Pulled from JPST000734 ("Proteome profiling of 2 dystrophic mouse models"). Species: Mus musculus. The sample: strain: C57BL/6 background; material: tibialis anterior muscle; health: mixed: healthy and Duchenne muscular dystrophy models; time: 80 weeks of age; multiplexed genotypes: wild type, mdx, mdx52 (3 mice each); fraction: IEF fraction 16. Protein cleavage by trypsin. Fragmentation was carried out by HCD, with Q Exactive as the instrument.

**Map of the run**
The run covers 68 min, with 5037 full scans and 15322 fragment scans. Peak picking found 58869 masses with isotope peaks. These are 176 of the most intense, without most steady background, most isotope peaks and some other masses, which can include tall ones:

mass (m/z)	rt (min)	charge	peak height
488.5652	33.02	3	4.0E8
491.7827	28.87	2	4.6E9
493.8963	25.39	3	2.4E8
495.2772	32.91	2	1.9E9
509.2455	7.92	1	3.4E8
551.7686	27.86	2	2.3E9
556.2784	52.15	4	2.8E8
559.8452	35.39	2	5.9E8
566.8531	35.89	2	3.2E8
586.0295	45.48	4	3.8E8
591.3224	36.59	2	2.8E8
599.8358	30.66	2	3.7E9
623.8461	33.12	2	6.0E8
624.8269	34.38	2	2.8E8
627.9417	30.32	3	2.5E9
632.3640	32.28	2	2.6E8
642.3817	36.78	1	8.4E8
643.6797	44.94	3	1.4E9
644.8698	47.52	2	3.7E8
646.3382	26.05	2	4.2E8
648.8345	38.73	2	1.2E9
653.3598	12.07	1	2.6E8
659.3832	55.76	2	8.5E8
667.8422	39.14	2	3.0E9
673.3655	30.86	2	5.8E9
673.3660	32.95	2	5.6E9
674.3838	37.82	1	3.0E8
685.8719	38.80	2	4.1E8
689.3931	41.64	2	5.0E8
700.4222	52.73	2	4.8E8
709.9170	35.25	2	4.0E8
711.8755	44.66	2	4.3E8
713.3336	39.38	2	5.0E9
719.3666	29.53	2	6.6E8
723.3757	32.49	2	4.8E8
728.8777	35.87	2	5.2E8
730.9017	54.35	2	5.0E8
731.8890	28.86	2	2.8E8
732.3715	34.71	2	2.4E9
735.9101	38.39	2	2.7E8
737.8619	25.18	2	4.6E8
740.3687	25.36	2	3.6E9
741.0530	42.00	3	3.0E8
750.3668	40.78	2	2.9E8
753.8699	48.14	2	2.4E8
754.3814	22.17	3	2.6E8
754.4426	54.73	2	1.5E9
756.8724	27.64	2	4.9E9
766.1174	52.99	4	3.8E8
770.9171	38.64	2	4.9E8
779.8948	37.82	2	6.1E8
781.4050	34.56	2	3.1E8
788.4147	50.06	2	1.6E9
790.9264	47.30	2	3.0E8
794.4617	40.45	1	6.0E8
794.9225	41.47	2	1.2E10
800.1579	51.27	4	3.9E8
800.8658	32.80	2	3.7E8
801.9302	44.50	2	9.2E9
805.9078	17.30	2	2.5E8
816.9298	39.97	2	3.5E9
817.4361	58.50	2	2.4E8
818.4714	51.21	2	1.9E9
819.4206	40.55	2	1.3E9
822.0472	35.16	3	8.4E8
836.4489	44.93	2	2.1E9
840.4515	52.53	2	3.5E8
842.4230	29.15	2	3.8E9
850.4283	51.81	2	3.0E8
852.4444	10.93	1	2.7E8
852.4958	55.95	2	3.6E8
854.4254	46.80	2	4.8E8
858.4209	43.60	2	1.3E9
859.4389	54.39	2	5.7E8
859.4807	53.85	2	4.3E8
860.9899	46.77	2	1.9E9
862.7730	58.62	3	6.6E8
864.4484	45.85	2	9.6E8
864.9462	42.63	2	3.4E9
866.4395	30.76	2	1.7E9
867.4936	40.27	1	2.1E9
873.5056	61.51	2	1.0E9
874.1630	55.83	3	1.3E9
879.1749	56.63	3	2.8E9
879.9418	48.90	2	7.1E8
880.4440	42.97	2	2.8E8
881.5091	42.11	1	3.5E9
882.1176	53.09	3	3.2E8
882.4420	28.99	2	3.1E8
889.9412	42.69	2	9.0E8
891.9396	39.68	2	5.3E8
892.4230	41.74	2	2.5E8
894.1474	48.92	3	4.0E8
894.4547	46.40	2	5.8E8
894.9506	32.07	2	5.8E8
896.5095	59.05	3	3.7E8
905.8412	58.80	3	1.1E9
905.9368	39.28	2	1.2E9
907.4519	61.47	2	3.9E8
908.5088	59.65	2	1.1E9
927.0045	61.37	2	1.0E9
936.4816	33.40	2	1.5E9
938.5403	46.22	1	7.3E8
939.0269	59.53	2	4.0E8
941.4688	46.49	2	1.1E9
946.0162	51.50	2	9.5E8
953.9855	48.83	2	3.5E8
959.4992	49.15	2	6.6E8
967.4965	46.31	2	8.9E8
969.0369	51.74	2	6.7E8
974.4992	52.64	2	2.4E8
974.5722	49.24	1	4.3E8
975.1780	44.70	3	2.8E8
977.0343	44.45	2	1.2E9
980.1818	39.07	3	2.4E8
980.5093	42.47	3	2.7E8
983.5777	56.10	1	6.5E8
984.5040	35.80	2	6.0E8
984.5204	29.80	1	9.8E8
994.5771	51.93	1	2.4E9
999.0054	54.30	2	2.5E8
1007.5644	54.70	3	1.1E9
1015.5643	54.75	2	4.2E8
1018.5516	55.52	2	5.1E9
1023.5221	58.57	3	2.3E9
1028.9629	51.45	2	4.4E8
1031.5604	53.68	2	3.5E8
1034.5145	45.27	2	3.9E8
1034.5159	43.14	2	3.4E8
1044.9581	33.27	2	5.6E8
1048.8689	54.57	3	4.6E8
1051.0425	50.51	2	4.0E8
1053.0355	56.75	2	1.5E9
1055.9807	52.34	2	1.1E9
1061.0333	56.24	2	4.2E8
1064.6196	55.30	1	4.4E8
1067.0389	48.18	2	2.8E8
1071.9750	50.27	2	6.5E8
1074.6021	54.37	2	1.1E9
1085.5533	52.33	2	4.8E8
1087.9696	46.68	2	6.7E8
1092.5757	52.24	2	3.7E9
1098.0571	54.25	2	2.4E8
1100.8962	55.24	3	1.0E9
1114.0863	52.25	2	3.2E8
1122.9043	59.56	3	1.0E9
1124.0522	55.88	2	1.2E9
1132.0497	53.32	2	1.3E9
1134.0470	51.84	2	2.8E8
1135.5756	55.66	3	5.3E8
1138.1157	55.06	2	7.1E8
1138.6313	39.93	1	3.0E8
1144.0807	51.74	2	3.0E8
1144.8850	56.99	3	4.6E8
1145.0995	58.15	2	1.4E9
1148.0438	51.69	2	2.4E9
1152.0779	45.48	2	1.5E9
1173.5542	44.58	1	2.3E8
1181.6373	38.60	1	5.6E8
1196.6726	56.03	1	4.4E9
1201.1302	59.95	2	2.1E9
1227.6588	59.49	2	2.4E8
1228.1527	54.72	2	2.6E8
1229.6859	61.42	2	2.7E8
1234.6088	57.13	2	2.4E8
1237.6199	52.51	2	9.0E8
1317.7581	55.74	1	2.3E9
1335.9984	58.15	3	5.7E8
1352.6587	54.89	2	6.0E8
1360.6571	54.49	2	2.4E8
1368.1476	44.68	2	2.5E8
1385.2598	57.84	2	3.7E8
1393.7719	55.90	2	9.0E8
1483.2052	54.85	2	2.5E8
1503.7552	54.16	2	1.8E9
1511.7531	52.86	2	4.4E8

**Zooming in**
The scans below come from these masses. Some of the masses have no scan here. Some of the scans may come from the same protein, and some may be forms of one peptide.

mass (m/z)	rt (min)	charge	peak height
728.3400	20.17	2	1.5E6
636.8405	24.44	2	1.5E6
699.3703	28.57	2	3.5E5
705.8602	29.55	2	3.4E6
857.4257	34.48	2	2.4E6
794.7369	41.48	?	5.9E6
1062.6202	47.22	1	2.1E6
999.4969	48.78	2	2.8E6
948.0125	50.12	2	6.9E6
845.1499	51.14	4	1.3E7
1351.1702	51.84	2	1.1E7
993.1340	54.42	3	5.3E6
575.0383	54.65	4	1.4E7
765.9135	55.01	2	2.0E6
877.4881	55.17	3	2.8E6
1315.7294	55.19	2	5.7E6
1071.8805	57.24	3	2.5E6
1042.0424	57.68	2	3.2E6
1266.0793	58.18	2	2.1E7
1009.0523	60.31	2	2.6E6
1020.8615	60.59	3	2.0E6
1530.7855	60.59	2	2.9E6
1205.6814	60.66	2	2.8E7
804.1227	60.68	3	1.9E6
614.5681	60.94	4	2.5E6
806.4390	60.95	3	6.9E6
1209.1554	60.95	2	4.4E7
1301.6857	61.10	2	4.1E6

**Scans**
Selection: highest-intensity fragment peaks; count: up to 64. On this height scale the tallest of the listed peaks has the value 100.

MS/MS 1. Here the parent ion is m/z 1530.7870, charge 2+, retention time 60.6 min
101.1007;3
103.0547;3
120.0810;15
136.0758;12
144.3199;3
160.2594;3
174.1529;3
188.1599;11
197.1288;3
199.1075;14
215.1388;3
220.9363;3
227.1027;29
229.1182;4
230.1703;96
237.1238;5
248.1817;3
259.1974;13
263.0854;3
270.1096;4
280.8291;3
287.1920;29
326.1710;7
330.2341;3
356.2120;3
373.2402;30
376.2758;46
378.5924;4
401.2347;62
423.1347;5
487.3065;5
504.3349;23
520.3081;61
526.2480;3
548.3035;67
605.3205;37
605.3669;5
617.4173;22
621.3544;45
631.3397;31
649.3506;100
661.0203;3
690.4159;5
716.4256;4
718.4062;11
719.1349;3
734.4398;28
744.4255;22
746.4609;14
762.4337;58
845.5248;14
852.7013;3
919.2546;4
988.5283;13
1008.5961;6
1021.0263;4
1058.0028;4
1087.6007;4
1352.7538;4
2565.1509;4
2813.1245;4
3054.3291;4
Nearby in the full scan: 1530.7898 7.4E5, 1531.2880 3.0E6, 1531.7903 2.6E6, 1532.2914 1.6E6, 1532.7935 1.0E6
Assigned peaks:
y1	376.2758
y2	504.3349
y3	617.4173
y4	746.4609
y5	845.5248
y6	1008.5961
b1	287.1920
b2	401.2347
b3	548.3035
b4	649.3506
b5	762.4337
b7	988.5283
b8	1087.6007
y2-17	487.3065
b4-18	631.3397
b5-18	744.4255
a1	259.1974
a2	373.2402
a3	520.3081
a4	621.3544
a5	734.4398
internal-TL-18	197.1288
internal-PE-28	199.1075
internal-TL	215.1388
internal-PE	227.1027
internal-EV	229.1182
internal-PEV	326.1710
internal-C(cam)FD	423.1347
internal-PEVAE	526.2480
immonium F	120.0810
immonium Y	136.0758
cleaved tag	230.1703
Assignment: (tmt)-GNFTLPEVAEC(cam)FDEITYVELQK(tmt)
Confidence: confident
Source protein: Heterogeneous nuclear ribonucleoprotein U (Hnrnpu, Q8VEK3)

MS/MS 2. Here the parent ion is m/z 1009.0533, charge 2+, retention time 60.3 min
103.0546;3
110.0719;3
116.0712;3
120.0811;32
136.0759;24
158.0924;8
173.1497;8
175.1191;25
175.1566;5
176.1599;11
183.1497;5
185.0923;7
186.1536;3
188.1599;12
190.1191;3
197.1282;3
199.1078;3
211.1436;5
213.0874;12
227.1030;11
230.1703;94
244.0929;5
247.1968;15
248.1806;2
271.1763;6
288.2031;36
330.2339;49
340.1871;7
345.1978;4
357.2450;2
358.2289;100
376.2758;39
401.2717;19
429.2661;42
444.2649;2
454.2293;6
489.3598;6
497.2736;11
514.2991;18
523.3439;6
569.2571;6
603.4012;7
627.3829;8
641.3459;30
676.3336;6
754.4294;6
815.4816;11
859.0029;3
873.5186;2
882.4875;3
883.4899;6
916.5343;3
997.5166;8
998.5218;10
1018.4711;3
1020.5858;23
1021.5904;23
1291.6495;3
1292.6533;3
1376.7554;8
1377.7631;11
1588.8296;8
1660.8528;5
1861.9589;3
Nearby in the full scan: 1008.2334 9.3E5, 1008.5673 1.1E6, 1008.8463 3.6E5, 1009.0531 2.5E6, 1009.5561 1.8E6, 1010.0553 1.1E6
Assigned peaks:
y1	175.1191
y2	288.2031
y4	514.2991
y5	627.3829
y7	873.5186
y8	1020.5858
y11	1376.7554
y13	1588.8296
b1	358.2289
b2	429.2661
b4	641.3459
b5	754.4294
b6	882.4875
b7	997.5166
b9	1291.6495
y1-17	158.0924
y2-17	271.1763
y4-17	497.2736
a1	330.2339
a2	401.2717
internal-LP-28	183.1497
internal-PD-28	185.0923
internal-PE-28	199.1078
internal-LP	211.1436
internal-PD	213.0874
internal-PE	227.1030
internal-QD	244.0929
internal-LPE	340.1871
internal-PDLQ	454.2293
internal-PDLQD	569.2571
immonium F	120.0811
cleaved tag	230.1703
b7 iso1	998.5218
y8 iso1	1021.5904
b9 iso1	1292.6533
y11 iso1	1377.7631
Assignment: (tmt)-QAPDLQDFFVLPELR
Confidence: confident
Source protein: Sorting nexin-21 (Snx21, Q3UR97)

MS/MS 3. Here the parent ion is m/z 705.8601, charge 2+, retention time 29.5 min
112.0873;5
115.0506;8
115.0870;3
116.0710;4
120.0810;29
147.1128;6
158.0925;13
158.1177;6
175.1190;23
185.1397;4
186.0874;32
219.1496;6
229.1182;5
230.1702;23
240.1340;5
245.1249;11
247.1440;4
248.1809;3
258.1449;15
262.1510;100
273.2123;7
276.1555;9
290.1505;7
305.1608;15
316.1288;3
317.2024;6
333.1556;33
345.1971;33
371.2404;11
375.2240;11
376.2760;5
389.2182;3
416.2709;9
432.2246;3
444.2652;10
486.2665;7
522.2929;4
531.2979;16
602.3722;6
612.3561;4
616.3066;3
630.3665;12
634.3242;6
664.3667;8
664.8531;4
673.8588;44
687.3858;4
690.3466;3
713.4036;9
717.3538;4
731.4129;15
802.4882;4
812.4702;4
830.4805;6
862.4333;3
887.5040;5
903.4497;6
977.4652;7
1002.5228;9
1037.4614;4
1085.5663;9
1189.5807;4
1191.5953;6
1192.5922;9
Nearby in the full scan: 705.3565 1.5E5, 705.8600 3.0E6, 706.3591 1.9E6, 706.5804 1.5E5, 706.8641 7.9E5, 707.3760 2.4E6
Assigned peaks:
y1	175.1190
y2	262.1510
b1	345.1971
b2	444.2652
b3	531.2979
b4	630.3665
b5	731.4129
b6	830.4805
b7	887.5040
y1-17	158.0925
y2-17	245.1249
y6-64	616.3066
y7-64	717.3538
y9-64	903.4497
y10-64	1002.5228
b4-18	612.3561
b5-18	713.4036
b6-18	812.4702
b9-64	1085.5663
a1	317.2024
a2	416.2709
a4	602.3722
a6	802.4882
prec-64(2+)	673.8588
internal-TVG-18	240.1340
internal-TVG	258.1449
immonium R-17	112.0873
cleaved tag	230.1702
Assignment: (tmt)-DVSVTVGM(ox)DSR
Confidence: confident

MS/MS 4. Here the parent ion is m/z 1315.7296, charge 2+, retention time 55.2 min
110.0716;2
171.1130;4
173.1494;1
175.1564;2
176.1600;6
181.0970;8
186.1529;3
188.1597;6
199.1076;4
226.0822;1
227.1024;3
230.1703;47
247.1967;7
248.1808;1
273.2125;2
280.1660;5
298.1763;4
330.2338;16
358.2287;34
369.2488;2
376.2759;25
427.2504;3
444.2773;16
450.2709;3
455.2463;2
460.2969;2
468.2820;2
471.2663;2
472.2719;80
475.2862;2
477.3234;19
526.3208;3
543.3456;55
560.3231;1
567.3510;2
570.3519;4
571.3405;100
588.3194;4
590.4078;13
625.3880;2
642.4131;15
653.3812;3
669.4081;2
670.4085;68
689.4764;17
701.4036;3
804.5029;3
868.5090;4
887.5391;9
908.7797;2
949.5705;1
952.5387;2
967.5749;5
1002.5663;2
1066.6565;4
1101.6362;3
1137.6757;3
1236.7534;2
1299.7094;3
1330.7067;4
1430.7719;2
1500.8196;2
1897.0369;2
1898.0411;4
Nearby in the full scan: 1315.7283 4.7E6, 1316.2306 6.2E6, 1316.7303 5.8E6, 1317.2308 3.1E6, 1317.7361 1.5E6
Assigned peaks:
y1	376.2759
y2	477.3234
y3	590.4078
y4	689.4764
y5	804.5029
b1	358.2287
b2	472.2719
b3	571.3405
b4	670.4085
b6	868.5090
b7	967.5749
b9	1137.6757
b10	1236.7534
y2-17	460.2969
y6-64	887.5391
y7-64	1002.5663
y8-64	1101.6362
y11-64	1330.7067
y13-64	1500.8196
y17-64	1897.0369
b2-17	455.2463
b4-17	653.3812
b7-18	949.5705
a1	330.2338
a2	444.2773
a3	543.3456
a4	642.4131
internal-VA	171.1130
internal-PT-18	181.0970
internal-PT	199.1076
internal-VPT-18	280.1660
internal-VPT	298.1763
internal-VVAV	369.2488
internal-PTVVA	468.2820
internal-PTVVAV	567.3510
cleaved tag	230.1703
y17-64 iso1	1898.0411
Assignment: (tmt)-QNVVPTVVAVGGDVDM(ox)DVLTK(tmt)
Confidence: confident
Source protein: Collagen alpha-2(VI) chain (Col6a2, Q02788)

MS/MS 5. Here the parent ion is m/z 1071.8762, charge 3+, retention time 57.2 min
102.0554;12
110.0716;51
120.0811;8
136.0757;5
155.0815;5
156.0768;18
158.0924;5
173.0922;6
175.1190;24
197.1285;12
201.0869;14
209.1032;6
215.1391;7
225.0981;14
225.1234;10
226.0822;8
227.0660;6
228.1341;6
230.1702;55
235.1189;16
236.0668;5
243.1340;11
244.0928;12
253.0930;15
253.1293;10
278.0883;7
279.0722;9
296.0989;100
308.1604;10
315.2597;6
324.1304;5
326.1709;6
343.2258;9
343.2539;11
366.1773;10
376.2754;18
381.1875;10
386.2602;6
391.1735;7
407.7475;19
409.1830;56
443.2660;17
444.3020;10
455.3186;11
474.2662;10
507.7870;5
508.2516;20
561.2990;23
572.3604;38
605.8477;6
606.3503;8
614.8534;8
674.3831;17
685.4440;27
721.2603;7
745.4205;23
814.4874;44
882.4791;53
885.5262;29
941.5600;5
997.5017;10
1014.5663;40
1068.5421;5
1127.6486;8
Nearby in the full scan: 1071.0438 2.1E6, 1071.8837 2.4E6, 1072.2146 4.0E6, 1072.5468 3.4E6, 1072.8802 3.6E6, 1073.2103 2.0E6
Assigned peaks:
y1	175.1190
y4	474.2662
y5	561.2990
y6	674.3831
y7	745.4205
y8	882.4791
y9	997.5017
y10	1068.5421
b1	343.2539
b2	444.3020
b3	572.3604
b4	685.4440
b5	814.4874
b6	885.5262
b7	1014.5663
b8	1127.6486
y1-17	158.0924
a1	315.2597
internal-TA-18	155.0815
internal-TA	173.0922
internal-LT-18	197.1285
internal-EA	201.0869
internal-HA	209.1032
internal-LT	215.1391
internal-N(deam)H-28	225.0981
internal-LE-18	225.1234
internal-VQ	228.1341
internal-LE	243.1340
internal-QD	244.0928
internal-N(deam)H	253.0930
internal-AN(deam)H	324.1304
immonium E	102.0554
immonium H	110.0716
immonium F	120.0811
cleaved tag	230.1702
Assignment: (tmt)-LTQLEAELTAVQDENFNAN(deam)HALSGLER
Confidence: confident
Source protein: Laminin subunit beta-2 (Lamb2, Q61292)

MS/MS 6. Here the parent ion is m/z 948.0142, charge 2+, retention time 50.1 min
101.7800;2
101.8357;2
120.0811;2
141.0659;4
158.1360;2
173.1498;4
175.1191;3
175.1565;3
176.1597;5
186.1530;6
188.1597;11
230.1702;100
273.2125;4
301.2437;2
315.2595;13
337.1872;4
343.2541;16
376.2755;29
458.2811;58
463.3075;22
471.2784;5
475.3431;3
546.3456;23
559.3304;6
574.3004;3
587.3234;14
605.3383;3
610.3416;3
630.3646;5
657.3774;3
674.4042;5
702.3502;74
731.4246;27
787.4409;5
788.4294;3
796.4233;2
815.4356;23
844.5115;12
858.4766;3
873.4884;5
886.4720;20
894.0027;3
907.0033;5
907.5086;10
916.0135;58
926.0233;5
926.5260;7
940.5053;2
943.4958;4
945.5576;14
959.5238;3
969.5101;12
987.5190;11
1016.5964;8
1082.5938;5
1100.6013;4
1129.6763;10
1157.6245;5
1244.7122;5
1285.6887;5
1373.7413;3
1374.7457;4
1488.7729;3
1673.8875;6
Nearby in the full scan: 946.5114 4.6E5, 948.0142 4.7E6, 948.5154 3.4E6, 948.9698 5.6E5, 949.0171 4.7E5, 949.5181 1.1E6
Assigned peaks:
y1	376.2755
y2	463.3075
y3	610.3416
b1	343.2541
b2	458.2811
b3	587.3234
b4	702.3502
b5	815.4356
b6	886.4720
b7	987.5190
b8	1100.6013
b9	1157.6245
b10	1285.6887
y3-64	546.3456
y4-64	674.4042
y5-64	731.4246
y6-64	844.5115
y7-64	945.5576
y8-64	1016.5964
y9-64	1129.6763
y10-64	1244.7122
y11-64	1373.7413
y12-64	1488.7729
b7-18	969.5101
b8-18	1082.5938
a1	315.2595
a3	559.3304
a5	787.4409
a6	858.4766
a7	959.5238
prec-64(2+)	916.0135
cleaved tag	230.1702
y11-64 iso1	1374.7457
Assignment: (tmt)-LDEDLATLGQM(ox)SK(tmt)
Confidence: confident
Source protein: Rho guanine nucleotide exchange factor 17 (Arhgef17, Q80U35)

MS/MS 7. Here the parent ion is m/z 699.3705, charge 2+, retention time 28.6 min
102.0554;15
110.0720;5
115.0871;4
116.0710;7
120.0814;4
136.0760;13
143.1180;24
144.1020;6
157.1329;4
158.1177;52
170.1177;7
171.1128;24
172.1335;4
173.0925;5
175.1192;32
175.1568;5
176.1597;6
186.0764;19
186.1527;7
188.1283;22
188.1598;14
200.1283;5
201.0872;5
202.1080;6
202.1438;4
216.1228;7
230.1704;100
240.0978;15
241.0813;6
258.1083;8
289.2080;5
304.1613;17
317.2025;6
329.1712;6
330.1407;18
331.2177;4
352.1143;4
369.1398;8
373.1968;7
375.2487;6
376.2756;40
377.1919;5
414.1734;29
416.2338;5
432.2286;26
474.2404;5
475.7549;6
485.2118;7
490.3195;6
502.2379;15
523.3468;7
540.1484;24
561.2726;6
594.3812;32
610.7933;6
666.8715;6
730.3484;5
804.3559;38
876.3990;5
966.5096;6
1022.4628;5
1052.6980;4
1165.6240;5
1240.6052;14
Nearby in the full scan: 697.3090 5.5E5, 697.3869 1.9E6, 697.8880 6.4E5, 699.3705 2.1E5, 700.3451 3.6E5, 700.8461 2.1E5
Assigned peaks:
y1	376.2756
y2	523.3468
y3	594.3812
y6	966.5096
b1	317.2025
b2	432.2286
b3	561.2726
b5	804.3559
b7	1022.4628
a1	289.2080
immonium E	102.0554
immonium F	120.0814
cleaved tag	230.1704
Assignment: (tmt)-SDEQDAFK(tmt)
Confidence: confident
Source protein: procollagen-proline 4-dioxygenase (P4ha2, Q5SX75)

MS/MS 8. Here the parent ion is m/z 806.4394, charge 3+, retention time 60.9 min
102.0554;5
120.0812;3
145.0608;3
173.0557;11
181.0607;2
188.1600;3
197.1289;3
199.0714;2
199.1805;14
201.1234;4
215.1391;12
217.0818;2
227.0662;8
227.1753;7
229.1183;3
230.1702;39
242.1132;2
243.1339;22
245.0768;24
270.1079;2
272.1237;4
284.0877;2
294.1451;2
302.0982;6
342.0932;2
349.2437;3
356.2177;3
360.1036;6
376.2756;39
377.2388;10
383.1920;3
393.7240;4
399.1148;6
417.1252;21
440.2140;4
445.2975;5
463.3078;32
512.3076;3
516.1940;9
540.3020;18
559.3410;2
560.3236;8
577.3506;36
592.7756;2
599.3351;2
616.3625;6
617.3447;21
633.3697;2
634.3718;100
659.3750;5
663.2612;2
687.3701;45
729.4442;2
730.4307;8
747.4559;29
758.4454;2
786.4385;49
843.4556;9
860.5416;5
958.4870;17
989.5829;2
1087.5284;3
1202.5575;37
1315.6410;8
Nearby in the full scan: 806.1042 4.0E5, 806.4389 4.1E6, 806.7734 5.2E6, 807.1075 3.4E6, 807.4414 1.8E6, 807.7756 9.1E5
Assigned peaks:
y1	376.2756
y2	463.3078
y3	577.3506
y4	634.3718
y5	747.4559
y6	860.5416
y7	989.5829
b1	377.2388
b2	540.3020
b3	687.3701
b4	786.4385
b5	843.4556
b6	958.4870
b7	1087.5284
b8	1202.5575
b9	1315.6410
y2-18	445.2975
y3-18	559.3410
y3-17	560.3236
y4-18	616.3625
y4-17	617.3447
y5-18	729.4442
y5-17	730.4307
a1	349.2437
a2	512.3076
a3	659.3750
a4	758.4454
internal-GD-28	145.0608
internal-GD	173.0557
internal-LL-28	199.1805
internal-DL-28	201.1234
internal-LE-28	215.1391
internal-DE-28	217.0818
internal-DE-18	227.0662
internal-LL	227.1753
internal-DL	229.1183
internal-LE	243.1339
internal-DE	245.0768
internal-VGD	272.1237
internal-GDE-18	284.0877
internal-GDE	302.0982
internal-DED-18	342.0932
internal-LLE	356.2177
internal-DED	360.1036
internal-GDED	417.1252
immonium E	102.0554
immonium F	120.0812
cleaved tag	230.1702
Assignment: (tmt)-FYFVGDEDLLEIIGNSK(tmt)
Confidence: confident
Source protein: Cytoplasmic dynein 1 heavy chain 1 (Dync1h1, Q9JHU4)

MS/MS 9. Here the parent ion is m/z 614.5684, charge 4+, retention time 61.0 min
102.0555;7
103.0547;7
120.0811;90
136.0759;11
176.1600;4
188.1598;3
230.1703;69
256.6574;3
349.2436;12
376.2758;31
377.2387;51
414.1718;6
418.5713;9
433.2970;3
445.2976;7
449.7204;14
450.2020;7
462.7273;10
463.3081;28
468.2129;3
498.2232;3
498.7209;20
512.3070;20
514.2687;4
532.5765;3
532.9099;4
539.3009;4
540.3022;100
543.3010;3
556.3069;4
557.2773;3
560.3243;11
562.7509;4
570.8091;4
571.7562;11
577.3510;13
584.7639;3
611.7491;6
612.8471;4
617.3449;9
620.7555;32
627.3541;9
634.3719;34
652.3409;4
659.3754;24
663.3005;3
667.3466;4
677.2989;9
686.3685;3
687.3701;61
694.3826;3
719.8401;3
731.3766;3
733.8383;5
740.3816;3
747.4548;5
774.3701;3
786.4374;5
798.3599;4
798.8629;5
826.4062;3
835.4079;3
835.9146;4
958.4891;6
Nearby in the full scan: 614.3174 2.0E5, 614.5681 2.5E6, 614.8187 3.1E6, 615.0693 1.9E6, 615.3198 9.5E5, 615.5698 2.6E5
Compared with scan 8, this peptide measures about 37.95 Da heavier. The peaks in common include that scan's b3, b4, b6, y1, y2, y3, y4 and y5.
Assigned peaks:
y1	376.2758
y2	463.3081
y3	577.3510
y4	634.3719
y5	747.4548
y7(2+)	514.2687
y8(2+)	570.8091
y9(2+)	627.3541
y13(2+)	835.4079
b1	377.2387
b2	540.3022
b3	687.3701
b4	786.4374
b6	958.4891
y2-18	445.2976
y3-17	560.3243
y4-17	617.3449
y11-18(2+)	740.3816
y13-18(2+)	826.4062
a1	349.2436
a2	512.3070
a3	659.3754
immonium E	102.0555
immonium F	120.0811
immonium Y	136.0759
cleaved tag	230.1703
y13(2+) iso1	835.9146
Assignment: (tmt)-FYFVGDEDLLEIIGNSK(tmt) and a calcium ion in place of two protons (+37.947 Da), position not fixed by the fragments
Confidence: probable
Source protein: Cytoplasmic dynein 1 heavy chain 1 (Dync1h1, Q9JHU4)

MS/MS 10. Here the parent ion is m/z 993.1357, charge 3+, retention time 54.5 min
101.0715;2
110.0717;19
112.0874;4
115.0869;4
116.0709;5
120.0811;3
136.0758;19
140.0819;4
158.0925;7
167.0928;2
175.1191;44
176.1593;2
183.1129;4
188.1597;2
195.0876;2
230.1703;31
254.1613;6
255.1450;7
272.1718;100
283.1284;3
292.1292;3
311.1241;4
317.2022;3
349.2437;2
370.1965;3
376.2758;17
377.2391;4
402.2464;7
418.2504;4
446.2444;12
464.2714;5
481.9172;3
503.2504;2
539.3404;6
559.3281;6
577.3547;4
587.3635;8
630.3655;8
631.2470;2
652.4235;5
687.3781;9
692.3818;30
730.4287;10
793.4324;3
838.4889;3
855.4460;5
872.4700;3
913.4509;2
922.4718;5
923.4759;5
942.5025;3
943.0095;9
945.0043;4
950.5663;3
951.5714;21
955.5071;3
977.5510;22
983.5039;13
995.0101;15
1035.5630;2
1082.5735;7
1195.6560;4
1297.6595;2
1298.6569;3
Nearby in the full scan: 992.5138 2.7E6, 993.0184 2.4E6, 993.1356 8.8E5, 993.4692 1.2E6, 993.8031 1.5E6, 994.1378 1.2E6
Assigned peaks:
y1	175.1191
y2	272.1718
b1	377.2391
b2	464.2714
b3	577.3547
b4	692.3818
b5	855.4460
b6	983.5039
b7	1082.5735
b8	1195.6560
b14(2+)	913.4509
y1-17	158.0925
y2-18	254.1613
y2-17	255.1450
a1	349.2437
a6	955.5071
internal-GH-28	167.0928
internal-GH	195.0876
internal-YQ	292.1292
immonium Q	101.0715
immonium H	110.0717
immonium R-17	112.0874
immonium F	120.0811
immonium Y	136.0758
cleaved tag	230.1703
Assignment: (tmt)-FSLDYQVITGGHYDVDC(cam)YVEDPR
Confidence: confident
Source protein: Transmembrane emp24 domain-containing protein 3 (Tmed3, Q78IS1)

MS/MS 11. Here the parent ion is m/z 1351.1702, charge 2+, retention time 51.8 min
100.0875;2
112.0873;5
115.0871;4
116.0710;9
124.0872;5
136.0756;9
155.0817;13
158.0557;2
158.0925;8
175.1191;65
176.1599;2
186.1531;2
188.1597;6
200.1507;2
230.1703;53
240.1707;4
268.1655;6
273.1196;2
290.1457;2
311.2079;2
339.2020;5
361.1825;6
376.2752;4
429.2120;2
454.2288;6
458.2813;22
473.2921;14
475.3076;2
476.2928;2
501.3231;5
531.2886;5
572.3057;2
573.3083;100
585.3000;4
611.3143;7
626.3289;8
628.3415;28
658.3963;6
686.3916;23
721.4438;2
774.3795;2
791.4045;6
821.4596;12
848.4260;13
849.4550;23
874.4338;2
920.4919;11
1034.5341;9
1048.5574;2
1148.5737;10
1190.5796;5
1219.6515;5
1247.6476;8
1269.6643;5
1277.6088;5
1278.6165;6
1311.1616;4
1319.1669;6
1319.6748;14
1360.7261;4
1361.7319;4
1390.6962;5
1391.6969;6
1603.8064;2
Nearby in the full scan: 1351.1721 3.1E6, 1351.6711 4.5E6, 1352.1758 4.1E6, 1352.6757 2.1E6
Assigned peaks:
y1	175.1191
y2	290.1457
y3	361.1825
y5	531.2886
y6	628.3415
y7	791.4045
b1	458.2813
b2	573.3083
b3	686.3916
b4	849.4550
b5	920.4919
b6	1034.5341
b7	1148.5737
b8	1247.6476
b9	1360.7261
y1-17	158.0925
y2-17	273.1196
y6-17	611.3143
y7-17	774.3795
y12-64	1190.5796
y13-64	1277.6088
y14-64	1390.6962
y16-64	1603.8064
a3	658.3963
a4	821.4596
a8	1219.6515
prec-64(2+)	1319.1669
internal-PG	155.0817
internal-PGI	268.1655
internal-PGIA	339.2020
internal-PGIAD	454.2288
immonium R-17	112.0873
immonium Y	136.0756
cleaved tag	230.1703
y13-64 iso1	1278.6165
prec-64(2+) iso1	1319.6748
b9 iso1	1361.7319
y14-64 iso1	1391.6969
Assignment: (tmt)-K(succ)DLYANNVLSGGTTM(ox)YPGIADR
Confidence: probable
Source protein: Actin, aortic smooth muscle (Acta2, P62737) (or a close relative)

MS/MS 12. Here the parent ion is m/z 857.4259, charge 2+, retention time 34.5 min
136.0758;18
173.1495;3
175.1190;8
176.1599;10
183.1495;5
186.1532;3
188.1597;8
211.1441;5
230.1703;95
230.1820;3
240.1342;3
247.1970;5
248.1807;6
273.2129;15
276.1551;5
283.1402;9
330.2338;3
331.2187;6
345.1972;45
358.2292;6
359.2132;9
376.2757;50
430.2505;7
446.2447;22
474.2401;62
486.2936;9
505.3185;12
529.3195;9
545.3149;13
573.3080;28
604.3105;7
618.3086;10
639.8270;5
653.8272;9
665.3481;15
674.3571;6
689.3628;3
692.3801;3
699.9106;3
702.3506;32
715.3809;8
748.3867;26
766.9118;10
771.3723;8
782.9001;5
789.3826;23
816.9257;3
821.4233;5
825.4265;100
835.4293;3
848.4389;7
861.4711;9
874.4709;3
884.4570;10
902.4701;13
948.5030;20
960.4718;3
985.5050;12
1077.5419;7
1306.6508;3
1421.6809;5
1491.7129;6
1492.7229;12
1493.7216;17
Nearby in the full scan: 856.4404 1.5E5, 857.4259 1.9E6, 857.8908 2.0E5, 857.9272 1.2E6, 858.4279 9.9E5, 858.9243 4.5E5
Assigned peaks:
y1	376.2757
y2	505.3185
y3	665.3481
b1	345.1972
b2	474.2401
b3	573.3080
b4	702.3506
b5	789.3826
b6	902.4701
y4-64	748.3867
y5-64	861.4711
y6-64	948.5030
y7-64	1077.5419
b5-18	771.3723
b6-18	884.4570
b7-64	985.5050
a2	446.2447
a3	545.3149
a4	674.3571
a6	874.4709
prec-64(2+)	825.4265
cleaved tag	230.1703
Assignment: (tmt)-DEVESLM(ox)C(cam)EK(tmt)
Confidence: confident
Source protein: Serine/threonine-protein kinase N1 (Pkn1, P70268)

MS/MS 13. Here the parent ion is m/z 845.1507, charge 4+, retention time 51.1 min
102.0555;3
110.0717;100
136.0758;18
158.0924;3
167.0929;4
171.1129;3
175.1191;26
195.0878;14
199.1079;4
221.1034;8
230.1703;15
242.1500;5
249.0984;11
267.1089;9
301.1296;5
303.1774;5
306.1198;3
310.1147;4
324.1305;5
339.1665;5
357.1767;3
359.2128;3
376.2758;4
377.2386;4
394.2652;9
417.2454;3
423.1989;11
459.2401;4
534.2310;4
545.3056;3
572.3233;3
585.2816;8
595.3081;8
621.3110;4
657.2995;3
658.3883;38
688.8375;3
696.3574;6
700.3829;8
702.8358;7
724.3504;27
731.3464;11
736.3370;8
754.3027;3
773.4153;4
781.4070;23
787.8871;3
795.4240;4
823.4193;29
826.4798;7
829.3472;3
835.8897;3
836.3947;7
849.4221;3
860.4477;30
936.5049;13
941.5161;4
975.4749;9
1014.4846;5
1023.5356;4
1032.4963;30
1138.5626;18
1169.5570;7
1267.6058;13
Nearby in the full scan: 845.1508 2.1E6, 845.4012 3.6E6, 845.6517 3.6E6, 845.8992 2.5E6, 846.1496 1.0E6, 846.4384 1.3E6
Assigned peaks:
y1	175.1191
y3	417.2454
y4	545.3056
y5	658.3883
y6	773.4153
y7	860.4477
y8	975.4749
y9	1032.4963
y10	1169.5570
y10(2+)	585.2816
b1	377.2386
b2	595.3081
b3	724.3504
b4	823.4193
b5	936.5049
b6	1023.5356
b7	1138.5626
b8	1267.6058
b9(2+)	702.8358
b10(2+)	731.3464
b11(2+)	787.8871
y1-17	158.0924
y9-18	1014.4846
y15-18(2+)	835.8897
b12-18(2+)	836.3947
a3	696.3574
a4	795.4240
internal-HG-28	167.0929
internal-GI	171.1129
internal-HG	195.0878
internal-PT	199.1079
internal-LQ	242.1500
internal-EH-18	249.0984
internal-EH	267.1089
internal-YH	301.1296
internal-EHG-18	306.1198
internal-HGD	310.1147
internal-EHG	324.1305
internal-DLQ	357.1767
internal-HGID	423.1989
internal-PTGTYH	657.2995
immonium E	102.0555
immonium H	110.0717
immonium Y	136.0758
cleaved tag	230.1703
Assignment: (tmt)-FW(diox)EVISDEHGIDPTGTYHGDSDLQLER
Confidence: probable
Source protein: Tubulin beta-4B chain (Tubb4b, P68372) (or a close relative)

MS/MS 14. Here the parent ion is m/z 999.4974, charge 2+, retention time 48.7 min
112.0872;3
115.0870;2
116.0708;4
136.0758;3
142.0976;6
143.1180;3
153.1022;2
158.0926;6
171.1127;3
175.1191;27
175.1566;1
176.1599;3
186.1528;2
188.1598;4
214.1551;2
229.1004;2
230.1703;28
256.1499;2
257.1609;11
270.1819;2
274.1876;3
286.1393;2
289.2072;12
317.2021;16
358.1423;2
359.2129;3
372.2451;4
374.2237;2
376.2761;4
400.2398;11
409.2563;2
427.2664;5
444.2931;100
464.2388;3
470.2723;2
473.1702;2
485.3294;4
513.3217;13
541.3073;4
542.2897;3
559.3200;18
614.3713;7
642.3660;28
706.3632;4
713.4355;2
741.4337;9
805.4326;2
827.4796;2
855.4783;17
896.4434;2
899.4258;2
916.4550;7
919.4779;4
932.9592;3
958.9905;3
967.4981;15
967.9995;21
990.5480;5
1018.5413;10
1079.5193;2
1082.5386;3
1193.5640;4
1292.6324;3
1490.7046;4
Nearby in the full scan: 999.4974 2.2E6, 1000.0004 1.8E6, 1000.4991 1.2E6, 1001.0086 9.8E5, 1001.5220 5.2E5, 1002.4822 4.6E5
Assigned peaks:
y1	175.1191
y2	274.1876
y4	444.2931
y5	559.3200
y8	916.4550
y9	1079.5193
y10	1193.5640
y11	1292.6324
b1	317.2021
b2	464.2388
b4	706.3632
b5	805.4326
b6	919.4779
b7	1082.5386
y1-17	158.0926
y2-17	257.1609
y4-17	427.2664
y5-17	542.2897
y8-17	899.4258
b2-64	400.2398
b3-64	513.3217
b4-64	642.3660
b5-64	741.4337
b6-64	855.4783
b7-64	1018.5413
b11-64	1490.7046
a1	289.2072
prec-64(2+)	967.4981
internal-GI-28	143.1180
internal-GI	171.1127
internal-PM	229.1004
internal-GIV	270.1819
internal-N(deam)GI	286.1393
internal-PME	358.1423
internal-PMEN(deam)	473.1702
immonium R-17	112.0872
immonium Y	136.0758
cleaved tag	230.1703
prec-64(2+) iso1	967.9995
Assignment: (tmt)-SM(ox)LEVNYPMEN(deam)GIVR
Confidence: confident
Source protein: Actin-related protein 2 (Actr2, P61161)

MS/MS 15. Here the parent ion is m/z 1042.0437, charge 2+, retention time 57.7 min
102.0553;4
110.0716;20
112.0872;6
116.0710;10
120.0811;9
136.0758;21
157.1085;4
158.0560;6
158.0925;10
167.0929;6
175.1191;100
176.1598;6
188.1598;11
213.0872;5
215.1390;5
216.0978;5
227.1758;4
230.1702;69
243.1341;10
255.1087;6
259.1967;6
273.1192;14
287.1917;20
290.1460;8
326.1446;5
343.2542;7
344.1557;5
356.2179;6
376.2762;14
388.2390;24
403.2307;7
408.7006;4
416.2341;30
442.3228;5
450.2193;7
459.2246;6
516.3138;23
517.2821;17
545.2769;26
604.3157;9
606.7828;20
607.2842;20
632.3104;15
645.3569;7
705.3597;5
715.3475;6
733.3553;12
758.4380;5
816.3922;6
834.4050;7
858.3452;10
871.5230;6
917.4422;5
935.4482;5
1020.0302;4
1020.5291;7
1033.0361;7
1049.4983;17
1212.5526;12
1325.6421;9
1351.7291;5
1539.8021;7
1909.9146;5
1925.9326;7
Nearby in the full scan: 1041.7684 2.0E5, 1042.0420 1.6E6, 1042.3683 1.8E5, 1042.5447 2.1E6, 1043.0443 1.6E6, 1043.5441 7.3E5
Assigned peaks:
y1	175.1191
y2	290.1460
y3	403.2307
y4	516.3138
y5	645.3569
y6	758.4380
y7	871.5230
b1	287.1917
b2	416.2341
b3	545.2769
b4	632.3104
b5	733.3553
b6	834.4050
b7	935.4482
b8	1049.4983
b9	1212.5526
b10	1325.6421
y1-18	157.1085
y1-17	158.0925
y2-17	273.1192
b5-18	715.3475
b6-18	816.3922
b7-18	917.4422
a1	259.1967
a2	388.2390
a3	517.2821
a4	604.3157
a5	705.3597
prec-18(2+)	1033.0361
internal-IE-28	215.1390
internal-TN	216.0978
internal-LI	227.1758
internal-IE	243.1341
internal-LIE	356.2179
immonium E	102.0553
immonium R-17	112.0872
immonium Y	136.0758
cleaved tag	230.1702
Assignment: (tmt)-GEESTTTNYLIELIDR
Confidence: confident
Source protein: Disintegrin and metalloproteinase domain-containing protein 17 (Adam17, Q9Z0F8)

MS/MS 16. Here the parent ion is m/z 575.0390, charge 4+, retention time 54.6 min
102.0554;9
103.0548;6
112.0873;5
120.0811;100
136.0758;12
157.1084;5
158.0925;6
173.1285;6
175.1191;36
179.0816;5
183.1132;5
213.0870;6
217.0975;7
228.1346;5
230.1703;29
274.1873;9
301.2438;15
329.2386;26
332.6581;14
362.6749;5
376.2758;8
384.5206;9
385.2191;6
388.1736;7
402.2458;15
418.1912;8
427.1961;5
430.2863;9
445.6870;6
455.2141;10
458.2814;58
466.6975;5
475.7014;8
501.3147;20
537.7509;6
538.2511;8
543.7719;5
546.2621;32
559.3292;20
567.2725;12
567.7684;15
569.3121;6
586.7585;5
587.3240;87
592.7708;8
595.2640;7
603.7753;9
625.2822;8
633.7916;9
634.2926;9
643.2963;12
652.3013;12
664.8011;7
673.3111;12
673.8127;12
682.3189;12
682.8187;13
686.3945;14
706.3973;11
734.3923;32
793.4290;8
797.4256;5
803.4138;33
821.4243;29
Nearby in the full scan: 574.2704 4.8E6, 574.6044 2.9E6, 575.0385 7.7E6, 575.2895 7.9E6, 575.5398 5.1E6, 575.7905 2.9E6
Assigned peaks:
y1	175.1191
y2	274.1873
y3	402.2458
y4	501.3147
y6	686.3945
y7(2+)	427.1961
y11(2+)	633.7916
y12(2+)	682.3189
b1	329.2386
b2	458.2814
b3	587.3240
b4	734.3923
b5	821.4243
y1-18	157.1084
y1-17	158.0925
y3-17	385.2191
y7-18(2+)	418.1912
y8-17(2+)	475.7014
y10-18(2+)	567.2725
y10-17(2+)	567.7684
y11-17(2+)	625.2822
y12-18(2+)	673.3111
b3-18	569.3121
b5-18	803.4138
a1	301.2438
a2	430.2863
a3	559.3292
a4	706.3973
a5	793.4290
internal-PD	213.0870
internal-LN	228.1346
immonium E	102.0554
immonium R-17	112.0873
immonium F	120.0811
cleaved tag	230.1703
y11(2+) iso1	634.2926
y12-18(2+) iso1	673.8127
y12(2+) iso1	682.8187
Assignment: (tmt)-VEEFSLPDALNEGQVQVR with a calcium ion in place of two protons (+37.947 Da) (unlocalised)
Confidence: probable
Source protein: Prostaglandin reductase 2 (Ptgr2, Q8VDQ1)

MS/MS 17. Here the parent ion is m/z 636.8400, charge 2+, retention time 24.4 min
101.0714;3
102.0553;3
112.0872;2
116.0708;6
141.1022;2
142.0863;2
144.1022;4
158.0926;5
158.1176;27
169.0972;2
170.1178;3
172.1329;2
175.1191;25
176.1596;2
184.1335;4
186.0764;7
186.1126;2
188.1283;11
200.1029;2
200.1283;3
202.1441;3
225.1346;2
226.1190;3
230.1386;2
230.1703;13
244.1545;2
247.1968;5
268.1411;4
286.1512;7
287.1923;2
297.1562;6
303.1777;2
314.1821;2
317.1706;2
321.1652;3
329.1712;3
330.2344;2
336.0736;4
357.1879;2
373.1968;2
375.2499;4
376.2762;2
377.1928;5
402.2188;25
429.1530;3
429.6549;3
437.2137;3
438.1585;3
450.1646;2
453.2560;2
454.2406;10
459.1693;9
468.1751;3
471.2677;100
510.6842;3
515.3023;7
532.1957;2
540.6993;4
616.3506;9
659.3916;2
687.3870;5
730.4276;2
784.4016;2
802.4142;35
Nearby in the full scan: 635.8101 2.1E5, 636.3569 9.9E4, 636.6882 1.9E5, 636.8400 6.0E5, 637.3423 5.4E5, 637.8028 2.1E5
Assigned peaks:
y1	175.1191
y2	303.1777
y4	471.2677
y6(2+)	329.1712
b1	287.1923
b2	402.2188
b3	515.3023
b4	616.3506
b5	687.3870
b6	802.4142
y1-17	158.0926
y2-17	286.1512
y3-17	357.1879
y4-18	453.2560
y4-17	454.2406
b6-18	784.4016
a5	659.3916
internal-PA-28	141.1022
internal-PA	169.0972
internal-AQ	200.1029
internal-PAQ	297.1562
immonium Q	101.0714
immonium R-17	112.0872
cleaved tag	230.1703
Assignment: (tmt)-GDLTADPAQR
Confidence: confident
Source protein: Guided entry of tail-anchored proteins factor CAMLG (Camlg, P49070)

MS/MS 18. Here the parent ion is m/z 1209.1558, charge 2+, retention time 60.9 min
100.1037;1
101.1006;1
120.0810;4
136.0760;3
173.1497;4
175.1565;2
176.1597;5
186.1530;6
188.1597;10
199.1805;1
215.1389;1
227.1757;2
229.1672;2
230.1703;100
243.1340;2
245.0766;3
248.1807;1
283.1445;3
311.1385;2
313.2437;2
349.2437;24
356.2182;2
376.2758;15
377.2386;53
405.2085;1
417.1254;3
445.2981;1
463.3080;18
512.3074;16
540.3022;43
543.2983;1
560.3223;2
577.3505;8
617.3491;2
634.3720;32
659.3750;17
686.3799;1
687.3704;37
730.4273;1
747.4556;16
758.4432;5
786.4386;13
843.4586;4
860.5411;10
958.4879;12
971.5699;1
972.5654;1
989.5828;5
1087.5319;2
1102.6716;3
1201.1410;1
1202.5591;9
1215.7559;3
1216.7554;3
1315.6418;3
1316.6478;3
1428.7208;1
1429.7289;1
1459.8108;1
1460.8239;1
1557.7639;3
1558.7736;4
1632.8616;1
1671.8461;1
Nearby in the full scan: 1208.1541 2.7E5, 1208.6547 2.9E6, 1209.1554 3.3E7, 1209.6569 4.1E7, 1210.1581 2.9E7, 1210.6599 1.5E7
Same neutral mass as scan 8, at another charge and at about the same time. Shared peaks include that scan's b9, y1, y2, y3, y4, y5, y6 and y7.
Assigned peaks:
y1	376.2758
y2	463.3080
y3	577.3505
y4	634.3720
y5	747.4556
y6	860.5411
y7	989.5828
y8	1102.6716
y9	1215.7559
y11	1459.8108
b1	377.2386
b2	540.3022
b3	687.3704
b4	786.4386
b5	843.4586
b6	958.4879
b7	1087.5319
b8	1202.5591
b9	1315.6418
b10	1428.7208
b11	1557.7639
y2-18	445.2981
y3-17	560.3223
y4-17	617.3491
y7-18	971.5699
y7-17	972.5654
a1	349.2437
a2	512.3074
a3	659.3750
a4	758.4432
internal-LL-28	199.1805
internal-LE-28	215.1389
internal-LL	227.1757
internal-LE	243.1340
internal-DE	245.0766
internal-YF-28	283.1445
internal-YF	311.1385
internal-LLE	356.2182
internal-GDED	417.1254
immonium F	120.0810
immonium Y	136.0760
cleaved tag	230.1703
y9 iso1	1216.7554
b9 iso1	1316.6478
b10 iso1	1429.7289
y11 iso1	1460.8239
b11 iso1	1558.7736
Assignment: (tmt)-FYFVGDEDLLEIIGNSK(tmt)
Confidence: confident
Source protein: Cytoplasmic dynein 1 heavy chain 1 (Dync1h1, Q9JHU4)

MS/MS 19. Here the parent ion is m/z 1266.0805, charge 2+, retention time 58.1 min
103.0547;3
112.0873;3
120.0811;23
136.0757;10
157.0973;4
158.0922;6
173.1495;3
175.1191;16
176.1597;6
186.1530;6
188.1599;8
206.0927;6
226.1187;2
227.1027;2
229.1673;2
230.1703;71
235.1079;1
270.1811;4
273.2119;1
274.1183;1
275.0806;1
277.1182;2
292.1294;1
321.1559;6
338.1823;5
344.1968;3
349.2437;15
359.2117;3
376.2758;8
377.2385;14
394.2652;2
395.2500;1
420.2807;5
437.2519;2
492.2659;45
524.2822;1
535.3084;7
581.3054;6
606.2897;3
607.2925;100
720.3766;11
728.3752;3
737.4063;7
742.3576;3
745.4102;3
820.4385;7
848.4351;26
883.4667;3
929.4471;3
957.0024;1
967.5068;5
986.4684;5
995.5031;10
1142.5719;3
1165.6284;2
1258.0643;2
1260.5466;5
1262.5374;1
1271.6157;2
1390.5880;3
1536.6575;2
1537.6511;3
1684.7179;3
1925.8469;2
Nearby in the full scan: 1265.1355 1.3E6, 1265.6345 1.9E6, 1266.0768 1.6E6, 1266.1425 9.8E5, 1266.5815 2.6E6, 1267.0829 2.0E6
Assigned peaks:
y1	175.1191
y2	338.1823
y3	437.2519
y4	524.2822
y5	581.3054
y6	728.3752
y9	929.4471
y10	986.4684
y12	1260.5466
y14	1536.6575
b1	377.2385
b2	492.2659
b3	607.2925
b4	720.3766
b5	848.4351
b6	995.5031
b7	1142.5719
b8	1271.6157
y1-17	158.0922
y2-17	321.1559
a1	349.2437
a5	820.4385
a6	967.5068
internal-SF	235.1079
internal-GSF-18	274.1183
internal-NC(cam)	275.0806
internal-FE	277.1182
internal-GSF	292.1294
immonium R-17	112.0873
immonium F	120.0811
immonium Y	136.0757
cleaved tag	230.1703
y14 iso1	1537.6511
Assignment: (tmt)-FDDLQFFENC(cam)GGGSFGSVYR
Confidence: confident
Source protein: Mitogen-activated protein kinase kinase kinase 20 (Map3k20, Q9ESL4)

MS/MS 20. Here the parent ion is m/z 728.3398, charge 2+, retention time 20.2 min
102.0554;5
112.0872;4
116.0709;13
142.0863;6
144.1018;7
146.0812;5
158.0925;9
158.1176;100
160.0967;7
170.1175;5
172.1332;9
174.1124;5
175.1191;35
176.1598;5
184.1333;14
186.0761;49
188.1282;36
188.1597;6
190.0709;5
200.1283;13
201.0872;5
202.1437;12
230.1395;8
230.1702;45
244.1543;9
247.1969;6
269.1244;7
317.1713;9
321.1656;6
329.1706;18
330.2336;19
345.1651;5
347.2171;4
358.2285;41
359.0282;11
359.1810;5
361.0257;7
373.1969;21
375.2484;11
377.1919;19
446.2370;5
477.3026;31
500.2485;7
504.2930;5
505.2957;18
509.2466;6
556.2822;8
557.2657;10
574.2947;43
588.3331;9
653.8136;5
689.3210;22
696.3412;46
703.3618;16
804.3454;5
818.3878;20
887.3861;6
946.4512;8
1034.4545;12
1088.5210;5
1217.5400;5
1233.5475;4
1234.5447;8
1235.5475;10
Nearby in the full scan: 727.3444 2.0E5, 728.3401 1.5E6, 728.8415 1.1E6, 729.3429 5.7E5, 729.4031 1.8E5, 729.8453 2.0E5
Assigned peaks:
y1	175.1191
y4	446.2370
y5	574.2947
y6	689.3210
y6(2+)	345.1651
y7	804.3454
b1	358.2285
b2	505.2957
y1-17	158.0925
y5-18	556.2822
y5-17	557.2657
y8-64	887.3861
y9-64	1034.4545
b3-64	588.3331
b4-64	703.3618
b5-64	818.3878
b6-64	946.4512
b8-64	1088.5210
a1	330.2336
a2	477.3026
prec-64(2+)	696.3412
immonium E	102.0554
immonium R-17	112.0872
cleaved tag	230.1702
Assignment: (tmt)-QFM(ox)DDQAAER
Confidence: confident
Source protein: Pericentrin (Pcnt, P48725)

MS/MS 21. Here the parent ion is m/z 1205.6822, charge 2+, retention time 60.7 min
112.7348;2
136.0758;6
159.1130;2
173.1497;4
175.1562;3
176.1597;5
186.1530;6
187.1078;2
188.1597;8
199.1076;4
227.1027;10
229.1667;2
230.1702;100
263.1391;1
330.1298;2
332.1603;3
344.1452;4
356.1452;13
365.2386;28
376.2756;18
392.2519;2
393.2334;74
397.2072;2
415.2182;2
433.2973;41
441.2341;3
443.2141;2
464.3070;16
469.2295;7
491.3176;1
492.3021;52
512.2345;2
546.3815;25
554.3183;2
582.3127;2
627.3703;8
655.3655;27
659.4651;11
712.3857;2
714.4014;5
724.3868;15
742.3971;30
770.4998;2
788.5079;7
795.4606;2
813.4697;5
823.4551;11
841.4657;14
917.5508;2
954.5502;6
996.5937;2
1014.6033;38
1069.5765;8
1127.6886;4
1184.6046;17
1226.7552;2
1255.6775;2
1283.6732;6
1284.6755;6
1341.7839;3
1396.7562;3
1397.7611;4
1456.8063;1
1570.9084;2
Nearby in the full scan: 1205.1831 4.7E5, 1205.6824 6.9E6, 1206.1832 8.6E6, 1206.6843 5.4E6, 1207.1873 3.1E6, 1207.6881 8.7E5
Assigned peaks:
y1	376.2756
y2	433.2973
y3	546.3815
y4	659.4651
y5	788.5079
y6	917.5508
y7	1014.6033
y8	1127.6886
y9	1226.7552
y10	1341.7839
y11	1456.8063
b1	393.2334
b2	492.3021
b3	655.3655
b4	742.3971
b5	841.4657
b6	954.5502
b7	1069.5765
b8	1184.6046
b9	1283.6732
b10	1396.7562
y5-18	770.4998
y7-18	996.5937
b4-18	724.3868
b5-18	823.4551
a1	365.2386
a2	464.3070
a3	627.3703
a4	714.4014
a5	813.4697
a9	1255.6775
internal-SV-28	159.1130
internal-SV	187.1078
internal-PE-28	199.1076
internal-PE	227.1027
internal-VY	263.1391
internal-DDV	330.1298
internal-LDD	344.1452
internal-PEE	356.1452
internal-SVLD	415.2182
internal-VLDD	443.2141
internal-IPEE	469.2295
internal-PEEIL	582.3127
immonium Y	136.0758
cleaved tag	230.1702
b9 iso1	1284.6755
b10 iso1	1397.7611
Assignment: (tmt)-YVYSVLDDVIPEEILGK(tmt)
Confidence: confident
Source protein: Dual specificity mitogen-activated protein kinase kinase 4 (Map2k4, P47809)

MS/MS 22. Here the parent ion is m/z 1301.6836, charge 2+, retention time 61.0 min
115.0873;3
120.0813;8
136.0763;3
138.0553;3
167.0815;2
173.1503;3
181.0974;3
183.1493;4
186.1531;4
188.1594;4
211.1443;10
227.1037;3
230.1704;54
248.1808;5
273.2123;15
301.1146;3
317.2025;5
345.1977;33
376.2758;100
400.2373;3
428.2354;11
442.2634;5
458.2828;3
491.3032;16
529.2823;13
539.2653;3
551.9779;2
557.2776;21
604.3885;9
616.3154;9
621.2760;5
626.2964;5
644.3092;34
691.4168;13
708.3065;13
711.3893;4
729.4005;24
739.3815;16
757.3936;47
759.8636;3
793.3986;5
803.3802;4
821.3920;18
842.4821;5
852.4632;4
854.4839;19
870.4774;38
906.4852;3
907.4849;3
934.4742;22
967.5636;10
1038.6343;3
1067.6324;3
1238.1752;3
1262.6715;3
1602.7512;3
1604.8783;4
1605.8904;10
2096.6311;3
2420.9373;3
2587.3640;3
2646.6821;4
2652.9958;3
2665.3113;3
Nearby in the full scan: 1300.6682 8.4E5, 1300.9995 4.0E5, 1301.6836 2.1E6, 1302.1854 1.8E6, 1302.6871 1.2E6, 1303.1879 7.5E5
Assigned peaks:
y1	376.2758
y2	491.3032
y3	604.3885
y4	691.4168
y5	854.4839
y6	967.5636
b1	345.1977
b3	621.2760
b4	708.3065
b5	821.3920
b6	934.4742
b2-64	428.2354
b3-64	557.2776
b4-64	644.3092
b5-64	757.3936
b5-18	803.3802
b6-64	870.4774
a1	317.2025
a5	793.3986
a6	906.4852
immonium Y	136.0763
cleaved tag	230.1704
a6 iso1	907.4849
Assignment: (tmt)-DM(ox)ESLLPLM(ox)NMVIYSIDK(tmt)
Confidence: likely
Also possible: (tmt)-DM(ox)ESLLPLMNM(ox)VIYSIDK(tmt) (unlikely)
Source protein: PAT complex subunit CCDC47 (Ccdc47, Q9D024)

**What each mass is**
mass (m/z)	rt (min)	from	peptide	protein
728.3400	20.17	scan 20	(tmt)-QFM(ox)DDQAAER	Pcnt
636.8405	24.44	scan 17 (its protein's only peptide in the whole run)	(tmt)-GDLTADPAQR	Camlg (rests on one peptide)
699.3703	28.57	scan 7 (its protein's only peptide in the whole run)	(tmt)-SDEQDAFK(tmt)	P4ha2 (rests on one peptide)
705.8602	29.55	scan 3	(tmt)-DVSVTVGM(ox)DSR	-
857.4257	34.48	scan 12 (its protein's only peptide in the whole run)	(tmt)-DEVESLM(ox)C(cam)EK(tmt)	Pkn1 (rests on one peptide)
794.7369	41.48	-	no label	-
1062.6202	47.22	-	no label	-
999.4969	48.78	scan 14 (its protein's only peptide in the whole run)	(tmt)-SM(ox)LEVNYPMEN(deam)GIVR	Actr2 (rests on one peptide)
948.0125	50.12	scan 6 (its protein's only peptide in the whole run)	(tmt)-LDEDLATLGQM(ox)SK(tmt)	Arhgef17 (rests on one peptide)
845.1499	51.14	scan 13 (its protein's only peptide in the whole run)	(tmt)-FW(diox)EVISDEHGIDPTGTYHGDSDLQLER	Tubb4b (or a close relative) (rests on one peptide)
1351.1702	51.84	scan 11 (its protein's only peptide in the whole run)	(tmt)-K(succ)DLYANNVLSGGTTM(ox)YPGIADR	Acta2 (or a close relative) (rests on one peptide)
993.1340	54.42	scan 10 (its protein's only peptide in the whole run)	(tmt)-FSLDYQVITGGHYDVDC(cam)YVEDPR	Tmed3 (rests on one peptide)
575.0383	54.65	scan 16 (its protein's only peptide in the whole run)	(tmt)-VEEFSLPDALNEGQVQVR, carrying a calcium ion in place of two protons (+37.947 Da) at an undetermined site	Ptgr2 (rests on one peptide)
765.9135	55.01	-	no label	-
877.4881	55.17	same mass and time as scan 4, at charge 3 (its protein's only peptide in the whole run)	(tmt)-QNVVPTVVAVGGDVDM(ox)DVLTK(tmt)	Col6a2 (rests on one peptide)
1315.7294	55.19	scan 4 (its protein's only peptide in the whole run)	(tmt)-QNVVPTVVAVGGDVDM(ox)DVLTK(tmt)	Col6a2 (rests on one peptide)
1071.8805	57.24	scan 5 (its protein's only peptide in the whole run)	(tmt)-LTQLEAELTAVQDENFNAN(deam)HALSGLER	Lamb2 (rests on one peptide)
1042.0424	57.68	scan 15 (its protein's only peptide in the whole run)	(tmt)-GEESTTTNYLIELIDR	Adam17 (rests on one peptide)
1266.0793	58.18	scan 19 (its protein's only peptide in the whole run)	(tmt)-FDDLQFFENC(cam)GGGSFGSVYR	Map3k20 (rests on one peptide)
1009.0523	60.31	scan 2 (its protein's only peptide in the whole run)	(tmt)-QAPDLQDFFVLPELR	Snx21 (rests on one peptide)
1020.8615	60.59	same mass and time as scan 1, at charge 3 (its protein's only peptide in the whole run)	(tmt)-GNFTLPEVAEC(cam)FDEITYVELQK(tmt)	Hnrnpu (rests on one peptide)
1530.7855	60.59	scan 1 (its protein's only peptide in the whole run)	(tmt)-GNFTLPEVAEC(cam)FDEITYVELQK(tmt)	Hnrnpu (rests on one peptide)
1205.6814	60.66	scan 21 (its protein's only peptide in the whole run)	(tmt)-YVYSVLDDVIPEEILGK(tmt)	Map2k4 (rests on one peptide)
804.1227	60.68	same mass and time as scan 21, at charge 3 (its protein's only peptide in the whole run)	(tmt)-YVYSVLDDVIPEEILGK(tmt)	Map2k4 (rests on one peptide)
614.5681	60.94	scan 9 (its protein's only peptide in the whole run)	(tmt)-FYFVGDEDLLEIIGNSK(tmt) plus a calcium ion in place of two protons (+37.947 Da), site not determined	Dync1h1 (rests on one peptide)
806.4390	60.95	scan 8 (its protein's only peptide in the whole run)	(tmt)-FYFVGDEDLLEIIGNSK(tmt)	Dync1h1 (rests on one peptide)
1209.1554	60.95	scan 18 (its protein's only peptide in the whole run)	(tmt)-FYFVGDEDLLEIIGNSK(tmt)	Dync1h1 (rests on one peptide)
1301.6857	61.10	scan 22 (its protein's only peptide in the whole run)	(tmt)-DM(ox)ESLLPLM(ox)NMVIYSIDK(tmt) (site uncertain)	Ccdc47 (rests on one peptide)